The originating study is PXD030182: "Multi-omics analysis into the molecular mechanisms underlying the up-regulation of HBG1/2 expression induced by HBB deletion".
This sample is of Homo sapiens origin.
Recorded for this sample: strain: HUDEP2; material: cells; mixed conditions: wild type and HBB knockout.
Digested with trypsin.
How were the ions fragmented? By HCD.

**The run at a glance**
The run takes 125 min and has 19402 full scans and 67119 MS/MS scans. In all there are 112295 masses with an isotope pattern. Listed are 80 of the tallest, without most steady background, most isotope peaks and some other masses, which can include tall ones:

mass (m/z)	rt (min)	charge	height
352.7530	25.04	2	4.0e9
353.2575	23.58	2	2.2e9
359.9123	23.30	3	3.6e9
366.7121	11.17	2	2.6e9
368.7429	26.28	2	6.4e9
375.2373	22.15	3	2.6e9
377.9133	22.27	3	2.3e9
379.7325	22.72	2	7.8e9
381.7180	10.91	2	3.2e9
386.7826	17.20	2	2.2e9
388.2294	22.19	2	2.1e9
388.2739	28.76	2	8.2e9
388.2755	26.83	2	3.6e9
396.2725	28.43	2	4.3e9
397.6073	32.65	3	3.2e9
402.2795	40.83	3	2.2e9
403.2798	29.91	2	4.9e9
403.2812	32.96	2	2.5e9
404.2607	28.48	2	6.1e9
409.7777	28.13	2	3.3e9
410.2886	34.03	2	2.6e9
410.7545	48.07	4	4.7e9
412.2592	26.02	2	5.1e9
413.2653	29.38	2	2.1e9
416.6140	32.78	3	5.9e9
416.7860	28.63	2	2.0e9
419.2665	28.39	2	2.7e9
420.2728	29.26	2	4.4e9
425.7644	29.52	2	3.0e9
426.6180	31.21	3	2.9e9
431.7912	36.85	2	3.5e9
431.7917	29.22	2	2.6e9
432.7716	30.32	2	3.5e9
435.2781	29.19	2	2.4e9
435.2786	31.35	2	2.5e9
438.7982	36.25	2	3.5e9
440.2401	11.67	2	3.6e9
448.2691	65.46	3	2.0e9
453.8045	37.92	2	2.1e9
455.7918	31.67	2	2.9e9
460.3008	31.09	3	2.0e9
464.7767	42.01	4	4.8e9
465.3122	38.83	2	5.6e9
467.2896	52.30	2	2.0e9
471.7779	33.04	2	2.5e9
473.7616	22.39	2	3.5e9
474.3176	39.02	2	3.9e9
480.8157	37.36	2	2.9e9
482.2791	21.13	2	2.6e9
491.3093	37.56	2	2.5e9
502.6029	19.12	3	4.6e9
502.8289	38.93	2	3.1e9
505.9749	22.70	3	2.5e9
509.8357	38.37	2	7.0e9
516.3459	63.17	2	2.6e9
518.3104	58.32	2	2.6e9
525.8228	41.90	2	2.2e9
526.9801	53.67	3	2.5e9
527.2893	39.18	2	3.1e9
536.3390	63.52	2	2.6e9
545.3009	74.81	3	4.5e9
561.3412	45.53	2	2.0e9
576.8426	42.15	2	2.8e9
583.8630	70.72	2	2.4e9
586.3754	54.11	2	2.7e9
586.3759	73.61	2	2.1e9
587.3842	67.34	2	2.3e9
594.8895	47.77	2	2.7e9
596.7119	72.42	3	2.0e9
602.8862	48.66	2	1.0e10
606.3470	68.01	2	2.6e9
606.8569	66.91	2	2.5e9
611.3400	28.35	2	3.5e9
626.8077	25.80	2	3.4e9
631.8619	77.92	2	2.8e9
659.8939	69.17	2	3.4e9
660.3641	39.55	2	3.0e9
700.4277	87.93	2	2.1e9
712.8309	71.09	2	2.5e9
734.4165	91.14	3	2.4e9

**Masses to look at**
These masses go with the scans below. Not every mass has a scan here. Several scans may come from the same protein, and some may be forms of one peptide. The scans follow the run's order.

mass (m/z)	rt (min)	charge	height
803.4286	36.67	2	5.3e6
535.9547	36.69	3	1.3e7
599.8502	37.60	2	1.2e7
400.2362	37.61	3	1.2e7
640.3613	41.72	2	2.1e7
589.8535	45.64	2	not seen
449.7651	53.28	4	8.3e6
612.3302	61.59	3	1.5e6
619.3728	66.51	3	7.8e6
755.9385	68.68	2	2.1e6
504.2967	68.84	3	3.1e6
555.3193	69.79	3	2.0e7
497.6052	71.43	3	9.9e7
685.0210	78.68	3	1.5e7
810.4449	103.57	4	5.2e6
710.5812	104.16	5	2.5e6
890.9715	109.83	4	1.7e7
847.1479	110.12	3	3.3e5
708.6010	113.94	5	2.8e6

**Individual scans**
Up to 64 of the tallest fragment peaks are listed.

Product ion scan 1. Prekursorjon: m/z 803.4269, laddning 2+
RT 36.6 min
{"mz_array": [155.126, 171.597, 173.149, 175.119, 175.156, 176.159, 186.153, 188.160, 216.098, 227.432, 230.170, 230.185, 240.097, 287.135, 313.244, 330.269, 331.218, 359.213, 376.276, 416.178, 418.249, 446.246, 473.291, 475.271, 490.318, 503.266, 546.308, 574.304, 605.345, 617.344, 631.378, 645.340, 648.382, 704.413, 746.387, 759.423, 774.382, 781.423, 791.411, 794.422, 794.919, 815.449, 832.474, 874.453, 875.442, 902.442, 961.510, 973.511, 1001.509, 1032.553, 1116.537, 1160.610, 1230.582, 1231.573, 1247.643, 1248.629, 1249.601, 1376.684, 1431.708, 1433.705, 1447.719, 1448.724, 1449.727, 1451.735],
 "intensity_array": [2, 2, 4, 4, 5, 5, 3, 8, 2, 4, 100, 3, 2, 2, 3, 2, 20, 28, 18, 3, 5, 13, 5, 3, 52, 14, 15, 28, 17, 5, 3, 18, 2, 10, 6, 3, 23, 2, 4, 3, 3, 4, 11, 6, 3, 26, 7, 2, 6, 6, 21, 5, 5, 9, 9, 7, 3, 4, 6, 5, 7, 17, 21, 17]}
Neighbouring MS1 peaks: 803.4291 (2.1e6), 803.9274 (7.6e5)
Leading candidate: [+229.1629]-ESGAAEQVDNK[+229.1629] - very high
Fragment matches:
376.28  y1 +K[+229.1629]
490.32  y2 +N
605.35  y3 +D
704.41  y4 +V
832.47  y5 +Q
961.51  y6 +E
1032.55  y7 +A
1160.61  y9 +GA
1247.64  y10 +S
359.21  b1 +[+229.1629]-E
446.25  b2 +S
503.27  b3 +G
574.30  b4 +A
645.34  b5 +A
774.38  b6 +E
902.44  b7 +Q
1001.51  b8 +V
1116.54  b9 +D
1230.58  b10 +N
473.29  y2-NH3
815.45  y5-NH3
331.22  a1
418.25  a2
475.27  a3
546.31  a4
617.34  a5
746.39  a6
973.51  a8
794.42  precursor-H2O(2+)
794.92  precursor-NH3(2+)
216.10  int. SGA
287.14  int. SGAA
230.17  tag ion

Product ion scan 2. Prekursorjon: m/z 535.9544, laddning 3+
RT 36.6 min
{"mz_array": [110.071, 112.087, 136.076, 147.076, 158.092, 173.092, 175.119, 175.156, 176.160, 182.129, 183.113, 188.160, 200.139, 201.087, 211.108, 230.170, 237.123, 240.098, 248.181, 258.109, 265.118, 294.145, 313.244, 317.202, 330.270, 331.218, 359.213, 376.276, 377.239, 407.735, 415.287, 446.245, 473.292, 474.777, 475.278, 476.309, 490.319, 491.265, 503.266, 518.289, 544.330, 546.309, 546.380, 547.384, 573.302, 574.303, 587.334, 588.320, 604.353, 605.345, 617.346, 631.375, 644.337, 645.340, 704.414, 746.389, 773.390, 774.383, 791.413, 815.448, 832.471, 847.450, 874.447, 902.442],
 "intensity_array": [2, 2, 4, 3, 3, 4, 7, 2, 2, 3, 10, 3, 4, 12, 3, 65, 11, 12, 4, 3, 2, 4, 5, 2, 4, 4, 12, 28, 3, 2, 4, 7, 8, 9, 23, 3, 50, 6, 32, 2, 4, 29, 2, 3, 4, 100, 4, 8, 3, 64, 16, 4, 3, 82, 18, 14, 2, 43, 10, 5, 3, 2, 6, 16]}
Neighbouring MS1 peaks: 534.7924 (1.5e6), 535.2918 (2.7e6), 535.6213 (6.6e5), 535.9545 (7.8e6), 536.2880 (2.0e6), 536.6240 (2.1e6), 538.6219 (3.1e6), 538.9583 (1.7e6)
Same neutral mass as scan 1, in a different charge state and at about the same time. Recurring here: scan 1's b5, b6, b7, y1, y2, y3, y4 and y5.
Leading candidate: [+229.1629]-ESGAAEQVDNK[+229.1629] - very high
Fragment matches:
376.28  y1 +K[+229.1629]
490.32  y2 +N
605.35  y3 +D
704.41  y4 +V
832.47  y5 +Q
359.21  b1 +[+229.1629]-E
446.25  b2 +S
503.27  b3 +G
574.30  b4 +A
645.34  b5 +A
774.38  b6 +E
902.44  b7 +Q
473.29  y2-NH3
587.33  y3-H2O
588.32  y3-NH3
815.45  y5-NH3
407.74  y5-H2O(2+)
331.22  a1
546.31  a4
617.35  a5
746.39  a6
874.45  a7
173.09  int. AE-CO
201.09  int. AE
240.10  int. EQ-H2O
258.11  int. EQ
230.17  tag ion

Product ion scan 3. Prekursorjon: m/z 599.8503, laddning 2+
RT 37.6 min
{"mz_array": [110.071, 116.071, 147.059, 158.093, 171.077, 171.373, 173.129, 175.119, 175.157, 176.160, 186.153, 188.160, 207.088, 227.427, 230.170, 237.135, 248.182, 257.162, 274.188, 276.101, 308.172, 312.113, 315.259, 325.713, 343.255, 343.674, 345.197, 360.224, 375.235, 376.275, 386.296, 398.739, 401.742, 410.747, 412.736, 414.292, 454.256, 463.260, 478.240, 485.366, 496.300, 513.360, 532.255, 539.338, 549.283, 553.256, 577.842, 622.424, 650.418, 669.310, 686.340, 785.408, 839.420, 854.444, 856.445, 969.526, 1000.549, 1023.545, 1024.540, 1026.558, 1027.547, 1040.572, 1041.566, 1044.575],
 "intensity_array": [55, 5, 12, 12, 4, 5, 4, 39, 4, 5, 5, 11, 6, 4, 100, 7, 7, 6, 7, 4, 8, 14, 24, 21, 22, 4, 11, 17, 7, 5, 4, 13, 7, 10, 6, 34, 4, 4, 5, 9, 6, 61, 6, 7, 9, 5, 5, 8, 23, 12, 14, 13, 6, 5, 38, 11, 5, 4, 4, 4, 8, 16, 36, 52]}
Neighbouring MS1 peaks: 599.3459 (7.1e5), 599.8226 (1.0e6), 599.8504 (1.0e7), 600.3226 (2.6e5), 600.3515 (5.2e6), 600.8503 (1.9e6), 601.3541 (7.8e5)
Leading candidate: [+229.1629]-IAVHC[+71.0371]TVR - high
Fragment matches:
175.12  y1 +R
274.19  y2 +V
375.24  y3 +T
549.28  y4 +C[+71.0371]
686.34  y5 +H
343.67  y5(2+)
785.41  y6 +V
856.45  y7 +A
343.26  b1 +[+229.1629]-I
414.29  b2 +A
513.36  b3 +V
650.42  b4 +H
325.71  b4(2+)
412.74  b5(2+) +C[+71.0371]
463.26  b6(2+) +T
158.09  y1-NH3
257.16  y2-NH3
532.26  y4-NH3
669.31  y5-NH3
839.42  y7-NH3
454.26  b6-H2O(2+)
315.26  a1
386.30  a2
485.37  a3
622.42  a4
237.14  int. VH
276.10  int. C[+71.0371]T
308.17  int. AVH
312.11  int. HC[+71.0371]
110.07  Imm-H
230.17  tag ion

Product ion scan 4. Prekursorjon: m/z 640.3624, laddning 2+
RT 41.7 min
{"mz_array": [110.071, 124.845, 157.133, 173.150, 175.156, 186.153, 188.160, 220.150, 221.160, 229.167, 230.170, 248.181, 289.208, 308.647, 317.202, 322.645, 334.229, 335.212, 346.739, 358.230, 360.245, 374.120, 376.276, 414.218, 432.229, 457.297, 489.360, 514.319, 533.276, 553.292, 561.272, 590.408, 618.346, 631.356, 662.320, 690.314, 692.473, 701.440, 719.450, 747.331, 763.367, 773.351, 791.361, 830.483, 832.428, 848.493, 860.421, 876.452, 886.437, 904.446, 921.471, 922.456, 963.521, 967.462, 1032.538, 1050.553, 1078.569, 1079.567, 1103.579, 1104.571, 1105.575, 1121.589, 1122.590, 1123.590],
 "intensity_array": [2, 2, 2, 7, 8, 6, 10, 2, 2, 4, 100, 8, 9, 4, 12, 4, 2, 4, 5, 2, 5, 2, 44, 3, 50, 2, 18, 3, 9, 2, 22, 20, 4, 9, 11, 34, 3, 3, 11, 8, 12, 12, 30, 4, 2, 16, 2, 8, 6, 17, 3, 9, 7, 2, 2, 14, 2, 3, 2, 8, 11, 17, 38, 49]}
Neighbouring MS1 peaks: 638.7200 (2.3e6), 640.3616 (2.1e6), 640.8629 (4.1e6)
Leading candidate: [+229.1629]-SDEETLK[+229.1629] - very high
Fragment matches:
376.28  y1 +K[+229.1629]
489.36  y2 +L
590.41  y3 +T
719.45  y4 +E
848.49  y5 +E
963.52  y6 +D
317.20  b1 +[+229.1629]-S
432.23  b2 +D
561.27  b3 +E
690.31  b4 +E
791.36  b5 +T
904.45  b6 +L
701.44  y4-H2O
830.48  y5-H2O
414.22  b2-H2O
773.35  b5-H2O
886.44  b6-H2O
289.21  a1
533.28  a3
662.32  a4
763.37  a5
876.45  a6
631.36  precursor-H2O(2+)
374.12  int. DEE
230.17  tag ion

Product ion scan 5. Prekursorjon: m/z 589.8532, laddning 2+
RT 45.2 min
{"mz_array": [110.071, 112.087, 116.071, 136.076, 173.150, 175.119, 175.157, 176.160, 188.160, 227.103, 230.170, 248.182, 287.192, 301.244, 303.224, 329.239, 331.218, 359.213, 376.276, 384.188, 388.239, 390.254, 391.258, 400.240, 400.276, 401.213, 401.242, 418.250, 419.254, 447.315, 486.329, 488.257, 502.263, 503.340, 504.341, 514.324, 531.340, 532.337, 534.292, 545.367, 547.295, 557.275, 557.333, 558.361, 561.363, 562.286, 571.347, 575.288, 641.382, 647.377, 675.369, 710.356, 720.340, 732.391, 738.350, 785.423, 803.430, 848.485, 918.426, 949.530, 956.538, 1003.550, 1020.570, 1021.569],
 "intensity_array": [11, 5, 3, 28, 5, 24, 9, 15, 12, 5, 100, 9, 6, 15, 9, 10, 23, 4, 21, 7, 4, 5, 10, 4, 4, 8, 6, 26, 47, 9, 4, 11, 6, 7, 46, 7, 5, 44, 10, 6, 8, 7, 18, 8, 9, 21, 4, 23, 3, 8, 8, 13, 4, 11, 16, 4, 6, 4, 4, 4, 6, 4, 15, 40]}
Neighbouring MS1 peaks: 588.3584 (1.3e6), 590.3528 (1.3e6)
Leading candidate: [+229.1629]-TGC[+71.0371]IGAK[+229.1629] - high
Fragment matches:
376.28  y1 +K[+229.1629]
447.32  y2 +A
848.49  y6
331.22  b1 +[+229.1629]-T
388.24  b2 +G
562.29  b3 +C[+71.0371]
675.37  b4 +I
732.39  b5 +G
803.43  b6 +A
785.42  b6-H2O
303.22  a1
534.29  a3
647.38  a4
230.17  tag ion

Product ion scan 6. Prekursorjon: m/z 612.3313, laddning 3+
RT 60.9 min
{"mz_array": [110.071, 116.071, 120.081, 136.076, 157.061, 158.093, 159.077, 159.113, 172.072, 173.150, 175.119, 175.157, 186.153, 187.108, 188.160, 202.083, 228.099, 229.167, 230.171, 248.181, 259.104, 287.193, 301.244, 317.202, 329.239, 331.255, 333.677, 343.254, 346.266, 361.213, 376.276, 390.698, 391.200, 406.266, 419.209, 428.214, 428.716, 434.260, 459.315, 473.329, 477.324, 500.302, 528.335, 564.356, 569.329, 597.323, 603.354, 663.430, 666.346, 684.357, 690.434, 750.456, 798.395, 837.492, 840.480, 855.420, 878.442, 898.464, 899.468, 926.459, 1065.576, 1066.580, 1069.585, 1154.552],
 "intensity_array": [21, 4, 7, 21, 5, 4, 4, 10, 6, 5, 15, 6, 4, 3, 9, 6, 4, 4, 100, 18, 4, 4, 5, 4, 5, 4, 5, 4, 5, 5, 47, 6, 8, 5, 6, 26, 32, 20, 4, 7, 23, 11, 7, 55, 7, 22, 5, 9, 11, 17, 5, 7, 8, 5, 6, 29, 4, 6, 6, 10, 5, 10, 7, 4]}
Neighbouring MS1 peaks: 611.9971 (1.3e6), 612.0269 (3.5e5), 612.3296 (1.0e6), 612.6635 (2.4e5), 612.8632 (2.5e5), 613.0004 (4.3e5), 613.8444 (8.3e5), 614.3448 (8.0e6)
Leading candidate: [+229.1629]-GFYSNGAASSVSTK[+229.1629] with an M+1 precursor - very high
Fragment matches:
376.28  y1 +K[+229.1629]
477.32  y2 +T
564.36  y3 +S
663.43  y4 +V
750.46  y5 +S
837.49  y6 +S
287.19  b1 +[+229.1629]-G
434.26  b2 +F
597.32  b3 +Y
684.36  b4 +S
798.40  b5 +N
855.42  b6 +G
926.46  b7 +A
459.32  y2-H2O
666.35  b4-H2O
406.27  a2
569.33  a3
898.46  a7
159.08  int. AS
159.11  int. SV-CO
172.07  int. NG
187.11  int. SV
202.08  int. SN
259.10  int. SNG
120.08  Imm-F
136.08  Imm-Y
230.17  tag ion
899.47  a7+i

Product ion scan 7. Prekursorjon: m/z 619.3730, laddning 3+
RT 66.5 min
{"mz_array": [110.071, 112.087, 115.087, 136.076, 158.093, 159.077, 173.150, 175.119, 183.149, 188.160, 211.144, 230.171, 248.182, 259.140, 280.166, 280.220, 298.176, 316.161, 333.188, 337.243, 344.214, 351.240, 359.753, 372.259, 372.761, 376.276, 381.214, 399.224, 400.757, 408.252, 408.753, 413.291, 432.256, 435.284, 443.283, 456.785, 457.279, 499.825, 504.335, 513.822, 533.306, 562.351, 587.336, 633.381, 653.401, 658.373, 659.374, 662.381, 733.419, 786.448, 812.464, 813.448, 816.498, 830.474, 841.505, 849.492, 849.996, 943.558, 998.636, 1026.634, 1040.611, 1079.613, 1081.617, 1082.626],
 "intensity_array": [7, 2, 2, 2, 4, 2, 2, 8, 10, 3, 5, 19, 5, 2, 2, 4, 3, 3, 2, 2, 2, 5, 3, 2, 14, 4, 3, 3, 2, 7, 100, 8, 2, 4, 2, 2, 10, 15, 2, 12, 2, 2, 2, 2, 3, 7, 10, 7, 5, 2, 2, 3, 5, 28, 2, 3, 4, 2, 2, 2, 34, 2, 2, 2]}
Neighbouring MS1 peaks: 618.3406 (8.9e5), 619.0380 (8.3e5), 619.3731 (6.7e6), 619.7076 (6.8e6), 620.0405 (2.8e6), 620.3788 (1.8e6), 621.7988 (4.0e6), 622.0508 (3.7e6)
Leading candidate: [+229.1629]-K[+229.1629]NDPLPISTVGTR - very high
Fragment matches:
175.12  y1 +R
333.19  y3 +GT
432.26  y4 +V
533.31  y5 +T
733.42  y7 +IS
830.47  y8 +P
943.56  y9 +L
1040.61  y10 +P
351.24  b2(2+) +[+229.1629]-K[+229.1629]N
816.50  b3 +D
408.75  b3(2+)
457.28  b4(2+) +P
1026.63  b5 +L
513.82  b5(2+)
562.35  b6(2+) +P
841.51  b12(2+)
158.09  y1-NH3
259.14  y2-NH3
316.16  y3-NH3
812.46  y8-H2O
813.45  y8-NH3
653.40  b8-H2O(2+)
998.64  a5
159.08  int. GT
183.15  int. PL-CO
211.14  int. PL
280.17  int. PIS-H2O
298.18  int. PIS
399.22  int. PIST
112.09  Imm-R-NH3
230.17  tag ion

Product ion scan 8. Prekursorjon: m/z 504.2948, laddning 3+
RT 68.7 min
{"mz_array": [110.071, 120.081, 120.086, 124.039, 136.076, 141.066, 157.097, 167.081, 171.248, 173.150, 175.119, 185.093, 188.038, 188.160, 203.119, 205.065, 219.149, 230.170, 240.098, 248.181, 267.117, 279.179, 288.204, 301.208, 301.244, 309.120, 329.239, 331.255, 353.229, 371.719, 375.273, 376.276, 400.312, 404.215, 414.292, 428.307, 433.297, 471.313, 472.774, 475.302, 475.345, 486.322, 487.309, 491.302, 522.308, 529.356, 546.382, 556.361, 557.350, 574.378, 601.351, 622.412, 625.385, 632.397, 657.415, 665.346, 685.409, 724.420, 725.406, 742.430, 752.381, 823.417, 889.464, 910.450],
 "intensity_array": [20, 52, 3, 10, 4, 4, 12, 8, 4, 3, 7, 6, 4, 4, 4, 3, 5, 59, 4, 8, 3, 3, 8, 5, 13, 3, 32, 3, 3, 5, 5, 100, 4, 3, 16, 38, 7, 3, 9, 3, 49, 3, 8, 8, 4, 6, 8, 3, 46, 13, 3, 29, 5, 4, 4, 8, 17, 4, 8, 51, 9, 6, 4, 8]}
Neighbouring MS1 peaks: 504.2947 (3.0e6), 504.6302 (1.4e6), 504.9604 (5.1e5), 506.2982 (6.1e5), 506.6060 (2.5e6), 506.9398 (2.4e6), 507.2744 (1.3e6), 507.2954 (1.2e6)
Leading candidate: [+229.1629]-VVEQGM[+15.9949]FVK[+229.1629] - very high
Fragment matches:
376.28  y1 +K[+229.1629]
475.35  y2 +V
622.41  y3 +F
329.24  b1 +[+229.1629]-V
428.31  b2 +V
557.35  b3 +E
685.41  b4 +Q
742.43  b5 +G
889.46  b6 +M[+15.9949]
724.42  b5-H2O
725.41  b5-NH3
301.24  a1
400.31  a2
529.36  a3
657.42  a4
205.07  int. GM[+15.9949]
120.08  Imm-F
230.17  tag ion

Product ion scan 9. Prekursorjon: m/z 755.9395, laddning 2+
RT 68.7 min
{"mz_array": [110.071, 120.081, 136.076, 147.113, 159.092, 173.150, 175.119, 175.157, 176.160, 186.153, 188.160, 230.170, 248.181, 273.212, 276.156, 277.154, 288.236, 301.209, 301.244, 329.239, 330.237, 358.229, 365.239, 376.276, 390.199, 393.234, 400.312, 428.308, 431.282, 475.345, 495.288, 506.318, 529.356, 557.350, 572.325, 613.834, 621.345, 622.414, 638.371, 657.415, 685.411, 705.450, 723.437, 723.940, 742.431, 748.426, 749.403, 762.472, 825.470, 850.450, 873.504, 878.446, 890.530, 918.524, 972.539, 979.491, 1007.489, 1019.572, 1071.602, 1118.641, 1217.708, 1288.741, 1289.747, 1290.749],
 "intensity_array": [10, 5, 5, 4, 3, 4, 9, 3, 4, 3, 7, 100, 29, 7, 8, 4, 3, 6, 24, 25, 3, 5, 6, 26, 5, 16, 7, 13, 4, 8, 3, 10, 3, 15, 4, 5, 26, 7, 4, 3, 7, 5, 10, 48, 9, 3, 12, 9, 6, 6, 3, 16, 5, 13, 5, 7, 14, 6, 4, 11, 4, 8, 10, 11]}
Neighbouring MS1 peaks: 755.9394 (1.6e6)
Same neutral mass as scan 8, at another charge and at about the same time. Shared peaks include that scan's b1, b2, b3, b4, b5, y1, y2 and y3.
Leading candidate: [+229.1629]-VVEQGM[+15.9949]FVK[+229.1629] - very high
Fragment matches:
376.28  y1 +K[+229.1629]
475.35  y2 +V
622.41  y3 +F
329.24  b1 +[+229.1629]-V
428.31  b2 +V
557.35  b3 +E
685.41  b4 +Q
742.43  b5 +G
705.45  y4-CH4SO
762.47  y5-CH4SO
890.53  y6-CH4SO
1019.57  y7-CH4SO
1118.64  y8-CH4SO
825.47  b6-CH4SO
972.54  b7-CH4SO
1071.60  b8-CH4SO
301.24  a1
400.31  a2
529.36  a3
657.42  a4
723.94  precursor-CH4SO(2+)
120.08  Imm-F
230.17  tag ion

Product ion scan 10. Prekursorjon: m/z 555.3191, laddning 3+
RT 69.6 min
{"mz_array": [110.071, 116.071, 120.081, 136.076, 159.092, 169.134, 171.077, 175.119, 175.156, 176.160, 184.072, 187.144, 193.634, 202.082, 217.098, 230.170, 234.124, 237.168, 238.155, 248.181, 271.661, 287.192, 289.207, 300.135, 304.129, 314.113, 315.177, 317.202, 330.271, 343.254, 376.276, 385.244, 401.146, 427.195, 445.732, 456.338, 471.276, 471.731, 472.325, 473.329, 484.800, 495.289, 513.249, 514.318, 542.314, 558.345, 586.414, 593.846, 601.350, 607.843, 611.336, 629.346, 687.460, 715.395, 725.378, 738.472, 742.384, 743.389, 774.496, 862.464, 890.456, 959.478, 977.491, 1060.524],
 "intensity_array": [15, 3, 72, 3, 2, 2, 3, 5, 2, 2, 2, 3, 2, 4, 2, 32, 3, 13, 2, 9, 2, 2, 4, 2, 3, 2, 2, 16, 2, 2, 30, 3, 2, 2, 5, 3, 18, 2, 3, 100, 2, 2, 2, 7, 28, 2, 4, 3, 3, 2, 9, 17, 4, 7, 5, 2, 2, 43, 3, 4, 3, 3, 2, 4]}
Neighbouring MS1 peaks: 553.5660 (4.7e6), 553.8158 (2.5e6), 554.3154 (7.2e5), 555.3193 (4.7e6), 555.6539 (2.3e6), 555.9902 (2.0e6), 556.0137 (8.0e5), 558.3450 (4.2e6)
Leading candidate: [+229.1629]-SPGASNFSTLPK[+229.1629] - very high
Fragment matches:
376.28  y1 +K[+229.1629]
473.33  y2 +P
237.17  y2(2+)
586.41  y3 +L
687.46  y4 +T
774.50  y5 +S
317.20  b1 +[+229.1629]-S
471.28  b3 +PG
542.31  b4 +A
629.35  b5 +S
743.39  b6 +N
890.46  b7 +F
977.49  b8 +S
611.34  b5-H2O
725.38  b6-H2O
959.48  b8-H2O
1060.52  b9-H2O
289.21  a1
514.32  a4
601.35  a5
715.40  a6
862.46  a7
184.07  int. SN-H2O
202.08  int. SN
427.20  int. PGASN
120.08  Imm-F
230.17  tag ion

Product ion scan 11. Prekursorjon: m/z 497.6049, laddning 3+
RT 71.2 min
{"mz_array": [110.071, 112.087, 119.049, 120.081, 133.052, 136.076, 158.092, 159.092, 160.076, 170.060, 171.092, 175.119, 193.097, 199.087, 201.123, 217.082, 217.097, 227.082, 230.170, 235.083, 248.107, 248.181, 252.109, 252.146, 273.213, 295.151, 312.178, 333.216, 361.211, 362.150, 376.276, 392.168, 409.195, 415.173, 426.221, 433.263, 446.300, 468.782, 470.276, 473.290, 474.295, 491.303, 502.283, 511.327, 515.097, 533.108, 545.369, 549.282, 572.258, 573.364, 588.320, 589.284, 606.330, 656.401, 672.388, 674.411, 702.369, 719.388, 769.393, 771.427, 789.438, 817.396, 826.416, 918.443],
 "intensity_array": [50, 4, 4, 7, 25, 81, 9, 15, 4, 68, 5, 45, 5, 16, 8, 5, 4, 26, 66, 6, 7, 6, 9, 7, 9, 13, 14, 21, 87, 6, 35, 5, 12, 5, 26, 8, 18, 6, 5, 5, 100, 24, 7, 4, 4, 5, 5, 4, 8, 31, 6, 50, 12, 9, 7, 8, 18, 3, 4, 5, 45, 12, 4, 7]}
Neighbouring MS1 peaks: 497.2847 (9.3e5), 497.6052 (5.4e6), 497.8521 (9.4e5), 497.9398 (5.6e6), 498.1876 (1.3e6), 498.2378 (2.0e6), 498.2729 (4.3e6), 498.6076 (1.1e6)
Leading candidate: [+229.1629]-MIVTDIYNHR - very high
Fragment matches:
175.12  y1 +R
312.18  y2 +H
426.22  y3 +N
589.28  y4 +Y
702.37  y5 +I
817.40  y6 +D
918.44  y7 +T
361.21  b1 +[+229.1629]-M
474.30  b2 +I
573.36  b3 +V
674.41  b4 +T
789.44  b5 +D
158.09  y1-NH3
572.26  y4-NH3
656.40  b4-H2O
771.43  b5-H2O
333.22  a1
446.30  a2
545.37  a3
201.12  int. VT
217.08  int. TD
252.11  int. NH
415.17  int. YNH
110.07  Imm-H
112.09  Imm-R-NH3
136.08  Imm-Y
230.17  tag ion

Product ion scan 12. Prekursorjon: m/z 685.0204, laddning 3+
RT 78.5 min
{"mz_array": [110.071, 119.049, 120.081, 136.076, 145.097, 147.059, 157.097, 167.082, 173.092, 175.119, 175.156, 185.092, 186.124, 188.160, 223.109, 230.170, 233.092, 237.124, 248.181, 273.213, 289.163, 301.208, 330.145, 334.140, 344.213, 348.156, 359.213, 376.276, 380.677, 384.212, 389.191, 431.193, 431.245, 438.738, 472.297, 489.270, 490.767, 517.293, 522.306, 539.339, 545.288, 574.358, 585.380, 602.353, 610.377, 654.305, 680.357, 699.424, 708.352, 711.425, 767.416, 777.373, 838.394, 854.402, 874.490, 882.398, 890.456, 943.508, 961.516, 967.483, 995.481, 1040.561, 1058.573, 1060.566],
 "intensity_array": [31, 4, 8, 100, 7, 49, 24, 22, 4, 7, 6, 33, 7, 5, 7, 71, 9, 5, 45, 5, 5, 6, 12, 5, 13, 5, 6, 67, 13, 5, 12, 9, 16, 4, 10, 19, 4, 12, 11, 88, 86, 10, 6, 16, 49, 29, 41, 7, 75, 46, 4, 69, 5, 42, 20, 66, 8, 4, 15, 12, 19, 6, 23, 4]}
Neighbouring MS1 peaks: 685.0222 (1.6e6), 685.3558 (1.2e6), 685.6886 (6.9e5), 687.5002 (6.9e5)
Leading candidate: [+229.1629]-NSNYC[+71.0371]LPSYTAYK[+229.1629] - high
Fragment matches:
376.28  y1 +K[+229.1629]
539.34  y2 +Y
610.38  y3 +A
711.43  y4 +T
874.49  y5 +Y
961.52  y6 +S
1058.57  y7 +P
344.21  b1 +[+229.1629]-N
431.25  b2 +S
545.29  b3 +N
708.35  b4 +Y
882.40  b5 +C[+71.0371]
995.48  b6 +L
943.51  y6-H2O
1040.56  y7-H2O
517.29  a3
680.36  a4
854.40  a5
967.48  a6
145.10  int. TA-CO
157.10  int. PS-CO
167.08  int. PS-H2O
173.09  int. TA
185.09  int. PS
330.15  int. PSY-H2O
348.16  int. PSY
136.08  Imm-Y
230.17  tag ion

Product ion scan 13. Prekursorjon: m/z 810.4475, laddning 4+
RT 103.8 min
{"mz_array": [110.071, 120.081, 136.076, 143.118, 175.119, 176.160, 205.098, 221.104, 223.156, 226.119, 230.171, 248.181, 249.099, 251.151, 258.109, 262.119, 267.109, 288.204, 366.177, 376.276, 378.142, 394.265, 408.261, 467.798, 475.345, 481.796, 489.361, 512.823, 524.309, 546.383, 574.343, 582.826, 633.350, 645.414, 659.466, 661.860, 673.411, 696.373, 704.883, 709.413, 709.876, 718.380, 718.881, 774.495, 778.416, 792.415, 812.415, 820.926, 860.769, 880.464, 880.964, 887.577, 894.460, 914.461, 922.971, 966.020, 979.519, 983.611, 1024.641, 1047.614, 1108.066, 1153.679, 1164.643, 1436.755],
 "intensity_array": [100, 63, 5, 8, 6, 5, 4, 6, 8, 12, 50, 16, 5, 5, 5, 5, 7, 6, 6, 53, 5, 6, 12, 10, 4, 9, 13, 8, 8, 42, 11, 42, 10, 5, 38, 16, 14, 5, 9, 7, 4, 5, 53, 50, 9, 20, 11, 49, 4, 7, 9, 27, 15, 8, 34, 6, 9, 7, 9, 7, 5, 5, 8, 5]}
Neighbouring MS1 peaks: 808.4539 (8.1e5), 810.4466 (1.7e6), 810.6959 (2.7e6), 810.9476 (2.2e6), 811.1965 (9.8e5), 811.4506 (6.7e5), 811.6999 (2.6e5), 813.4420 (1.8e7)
Leading candidate: [+229.1629]-K[+229.1629]NNFSDTGNFGFGIQEHIDLGIK[+229.1629] - high
Fragment matches:
376.28  y1 +K[+229.1629]
489.36  y2 +I
546.38  y3 +G
659.47  y4 +L
774.50  y5 +D
887.58  y6 +I
1024.64  y7 +H
512.82  y7(2+)
1153.68  y8 +E
408.26  b3(2+) +[+229.1629]-K[+229.1629]NN
481.80  b4(2+) +F
1164.64  b6 +SD
582.83  b6(2+)
633.35  b7(2+) +T
661.86  b8(2+) +G
1436.76  b9 +N
718.88  b9(2+)
792.42  b10(2+) +F
820.93  b11(2+) +G
894.46  b12(2+) +F
922.97  b13(2+) +G
979.52  b14(2+) +I
1108.07  b16(2+) +QE
860.77  b19(3+) +HID
709.88  b9-H2O(2+)
812.42  b11-NH3(2+)
914.46  b13-NH3(2+)
205.10  int. FG
223.16  int. HI-CO
249.10  int. EH-H2O
251.15  int. HI
258.11  int. QE
262.12  int. NF
267.11  int. EH
366.18  int. HID
110.07  Imm-H
120.08  Imm-F
230.17  tag ion

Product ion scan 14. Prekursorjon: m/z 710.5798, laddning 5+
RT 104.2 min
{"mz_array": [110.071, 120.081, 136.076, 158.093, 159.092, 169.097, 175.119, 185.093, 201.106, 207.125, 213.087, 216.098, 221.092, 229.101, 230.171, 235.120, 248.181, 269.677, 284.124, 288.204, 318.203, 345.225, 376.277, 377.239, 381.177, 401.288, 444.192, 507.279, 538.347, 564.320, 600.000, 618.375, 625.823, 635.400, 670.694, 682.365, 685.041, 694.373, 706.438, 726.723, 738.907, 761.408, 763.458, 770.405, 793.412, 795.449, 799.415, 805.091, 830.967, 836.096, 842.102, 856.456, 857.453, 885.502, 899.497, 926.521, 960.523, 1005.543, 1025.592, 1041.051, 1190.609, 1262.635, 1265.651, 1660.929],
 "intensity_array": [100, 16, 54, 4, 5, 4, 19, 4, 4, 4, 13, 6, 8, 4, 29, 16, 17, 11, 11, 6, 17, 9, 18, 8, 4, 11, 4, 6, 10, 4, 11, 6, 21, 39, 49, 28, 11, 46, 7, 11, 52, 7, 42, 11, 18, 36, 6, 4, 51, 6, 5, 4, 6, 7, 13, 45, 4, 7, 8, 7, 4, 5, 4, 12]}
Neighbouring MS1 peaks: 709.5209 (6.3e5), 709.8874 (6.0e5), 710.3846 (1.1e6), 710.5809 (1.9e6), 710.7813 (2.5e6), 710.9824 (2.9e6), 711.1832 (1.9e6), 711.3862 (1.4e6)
Leading candidate: [+229.1629]-FERPQYAEILLAHPDAPMSQVYGAPHLLR - very high
Fragment matches:
175.12  y1 +R
288.20  y2 +L
401.29  y3 +L
538.35  y4 +H
269.68  y4(2+)
635.40  y5 +P
318.20  y5(2+)
706.44  y6 +A
763.46  y7 +G
926.52  y8 +Y
1025.59  y9 +V
770.41  y14(2+)
377.24  b1 +[+229.1629]-F
625.82  b8(2+)
682.37  b9(2+) +I
738.91  b10(2+) +L
795.45  b11(2+) +L
1660.93  b12 +A
830.97  b12(2+)
899.50  b13(2+) +H
600.00  b13(3+)
1005.54  b15(2+) +PD
670.69  b15(3+)
1041.05  b16(2+) +A
694.37  b16(3+)
726.72  b17(3+) +P
799.42  b19(3+) +MS
842.10  b20(3+) +Q
158.09  y1-NH3
618.38  y5-NH3
761.41  y14-H2O(2+)
169.10  int. AP
185.09  int. PD-CO
201.11  int. PM-CO
207.13  int. HP-CO
213.09  int. PD
216.10  int. SQ
221.09  int. YG
229.10  int. PM
235.12  int. HP
284.12  int. PDA
381.18  int. PDAP
444.19  int. PMSQ
110.07  Imm-H
120.08  Imm-F
136.08  Imm-Y
230.17  tag ion

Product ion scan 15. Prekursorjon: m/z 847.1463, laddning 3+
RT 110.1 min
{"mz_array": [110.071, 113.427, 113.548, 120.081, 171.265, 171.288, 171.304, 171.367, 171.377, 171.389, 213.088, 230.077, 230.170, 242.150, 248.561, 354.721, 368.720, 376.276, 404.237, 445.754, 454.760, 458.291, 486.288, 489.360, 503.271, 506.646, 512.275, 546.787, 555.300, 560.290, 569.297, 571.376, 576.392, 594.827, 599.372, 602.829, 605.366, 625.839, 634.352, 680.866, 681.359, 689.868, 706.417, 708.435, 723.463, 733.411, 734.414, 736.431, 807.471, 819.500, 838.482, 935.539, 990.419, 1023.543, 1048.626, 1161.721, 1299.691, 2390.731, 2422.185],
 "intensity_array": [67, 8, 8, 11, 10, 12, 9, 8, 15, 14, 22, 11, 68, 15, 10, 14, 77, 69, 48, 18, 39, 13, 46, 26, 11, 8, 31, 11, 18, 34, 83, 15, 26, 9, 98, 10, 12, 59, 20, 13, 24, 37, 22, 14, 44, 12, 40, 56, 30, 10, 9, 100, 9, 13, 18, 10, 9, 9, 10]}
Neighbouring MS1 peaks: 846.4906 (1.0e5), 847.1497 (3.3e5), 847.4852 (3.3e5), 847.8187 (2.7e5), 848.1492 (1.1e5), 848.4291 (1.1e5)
Leading candidate: [+229.1629]-ANALHATN[+0.9840]NLQIIPDFSLK[+229.1629] - very high
Fragment matches:
376.28  y1 +K[+229.1629]
489.36  y2 +L
576.39  y3 +S
723.46  y4 +F
838.48  y5 +D
935.54  y6 +P
1048.63  y7 +I
486.29  b3 +[+229.1629]-ANA
599.37  b4 +L
736.43  b5 +H
368.72  b5(2+)
807.47  b6 +A
404.24  b6(2+)
454.76  b7(2+) +T
1023.54  b8 +N[+0.9840]
512.28  b8(2+)
569.30  b9(2+) +N
625.84  b10(2+) +L
689.87  b11(2+) +Q
445.75  b7-H2O(2+)
503.27  b8-H2O(2+)
560.29  b9-H2O(2+)
680.87  b11-H2O(2+)
681.36  b11-NH3(2+)
458.29  a3
571.38  a4
708.44  a5
213.09  int. PD
230.08  int. N[+0.9840]N
242.15  int. LQ
110.07  Imm-H
120.08  Imm-F
230.17  tag ion

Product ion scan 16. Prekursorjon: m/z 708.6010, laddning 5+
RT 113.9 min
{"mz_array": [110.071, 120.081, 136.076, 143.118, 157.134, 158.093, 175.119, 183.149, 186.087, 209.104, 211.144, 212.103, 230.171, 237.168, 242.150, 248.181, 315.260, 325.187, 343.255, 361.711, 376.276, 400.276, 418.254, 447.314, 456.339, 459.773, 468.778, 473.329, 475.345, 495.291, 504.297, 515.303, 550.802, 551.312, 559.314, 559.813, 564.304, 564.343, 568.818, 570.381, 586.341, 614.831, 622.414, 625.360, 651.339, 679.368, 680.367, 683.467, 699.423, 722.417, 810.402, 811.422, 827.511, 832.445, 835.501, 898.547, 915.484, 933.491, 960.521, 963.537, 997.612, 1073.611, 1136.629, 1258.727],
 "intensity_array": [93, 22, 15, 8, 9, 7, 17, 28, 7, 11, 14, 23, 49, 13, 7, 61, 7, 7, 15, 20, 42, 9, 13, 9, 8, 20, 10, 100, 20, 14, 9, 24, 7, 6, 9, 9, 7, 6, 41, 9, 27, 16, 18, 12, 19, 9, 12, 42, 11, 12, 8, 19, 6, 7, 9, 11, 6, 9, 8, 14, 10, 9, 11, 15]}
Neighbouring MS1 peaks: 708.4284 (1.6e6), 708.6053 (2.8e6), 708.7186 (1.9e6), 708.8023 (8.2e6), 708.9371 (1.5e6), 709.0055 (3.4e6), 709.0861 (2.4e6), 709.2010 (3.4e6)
Leading candidate: [+229.1629]-HGLANLTAELLQQGANPNLQTEEALPLPK[+229.1629] - high
Fragment matches:
376.28  y1 +K[+229.1629]
473.33  y2 +P
237.17  y2(2+)
683.47  y4 +PL
722.42  b5
361.71  b5(2+)
835.50  b6 +L
418.25  b6(2+)
468.78  b7(2+) +T
504.30  b8(2+) +A
1136.63  b9 +E
568.82  b9(2+)
625.36  b10(2+) +L
459.77  b7-H2O(2+)
495.29  b8-H2O(2+)
559.81  b9-H2O(2+)
158.09  int. AN-CO
183.15  int. LP-CO
186.09  int. AN
211.14  int. LP
212.10  int. NP
242.15  int. LQ
325.19  int. PNL
110.07  Imm-H
230.17  tag ion

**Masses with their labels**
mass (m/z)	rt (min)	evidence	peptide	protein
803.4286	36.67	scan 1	[+229.1629]-ESGAAEQVDNK[+229.1629]	ANKFY1
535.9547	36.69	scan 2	[+229.1629]-ESGAAEQVDNK[+229.1629]	ANKFY1
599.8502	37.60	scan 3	[+229.1629]-IAVHC[+71.0371]TVR	RPL11
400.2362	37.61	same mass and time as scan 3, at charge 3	[+229.1629]-IAVHC[+71.0371]TVR	RPL11
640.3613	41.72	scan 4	[+229.1629]-SDEETLK[+229.1629]	RFC1
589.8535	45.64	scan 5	[+229.1629]-TGC[+71.0371]IGAK[+229.1629]	RPL11
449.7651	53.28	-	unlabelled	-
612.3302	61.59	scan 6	[+229.1629]-GFYSNGAASSVSTK[+229.1629] with an M+1 precursor	RFC1
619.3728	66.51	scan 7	[+229.1629]-K[+229.1629]NDPLPISTVGTR	INTS13
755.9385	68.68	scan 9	[+229.1629]-VVEQGM[+15.9949]FVK[+229.1629]	USP15
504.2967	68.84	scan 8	[+229.1629]-VVEQGM[+15.9949]FVK[+229.1629]	USP15
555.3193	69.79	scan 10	[+229.1629]-SPGASNFSTLPK[+229.1629]	USP15
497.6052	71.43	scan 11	[+229.1629]-MIVTDIYNHR	USP15
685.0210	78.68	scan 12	[+229.1629]-NSNYC[+71.0371]LPSYTAYK[+229.1629]	USP15
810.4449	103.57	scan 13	[+229.1629]-K[+229.1629]NNFSDTGNFGFGIQEHIDLGIK[+229.1629]	RPL11
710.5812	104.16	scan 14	[+229.1629]-FERPQYAEILLAHPDAPMSQVYGAPHLLR	MORF4L2
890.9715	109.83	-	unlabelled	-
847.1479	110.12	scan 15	[+229.1629]-ANALHATN[+0.9840]NLQIIPDFSLK[+229.1629]	ANKFY1
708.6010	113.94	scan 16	[+229.1629]-HGLANLTAELLQQGANPNLQTEEALPLPK[+229.1629]	ANKFY1

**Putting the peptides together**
- Scans 1, 2, 15 and 16: 3 peptides of Rabankyrin-5 (ANKFY1, Q9P2R3). These scans cover residues 501-529, 567-585 and 860-870 of its 1169 residues.
- Scans 3, 5 and 13: 3 peptides of Large ribosomal subunit protein uL5 (RPL11, P62913). These scans cover residues 68-75, 96-118 and 148-154 of its 178 residues.
- Scans 4 and 6: 2 peptides of Replication factor C subunit 1 (RFC1, P35251). These scans cover residues 29-35 and 701-714 of its 1148 residues.
- Scans 8, 9, 10, 11 and 12: 4 peptides of Ubiquitin carboxyl-terminal hydrolase 15 (USP15, Q9Y4E8). These scans cover residues 117-125, 229-240, 260-272 and 520-529 of its 981 residues.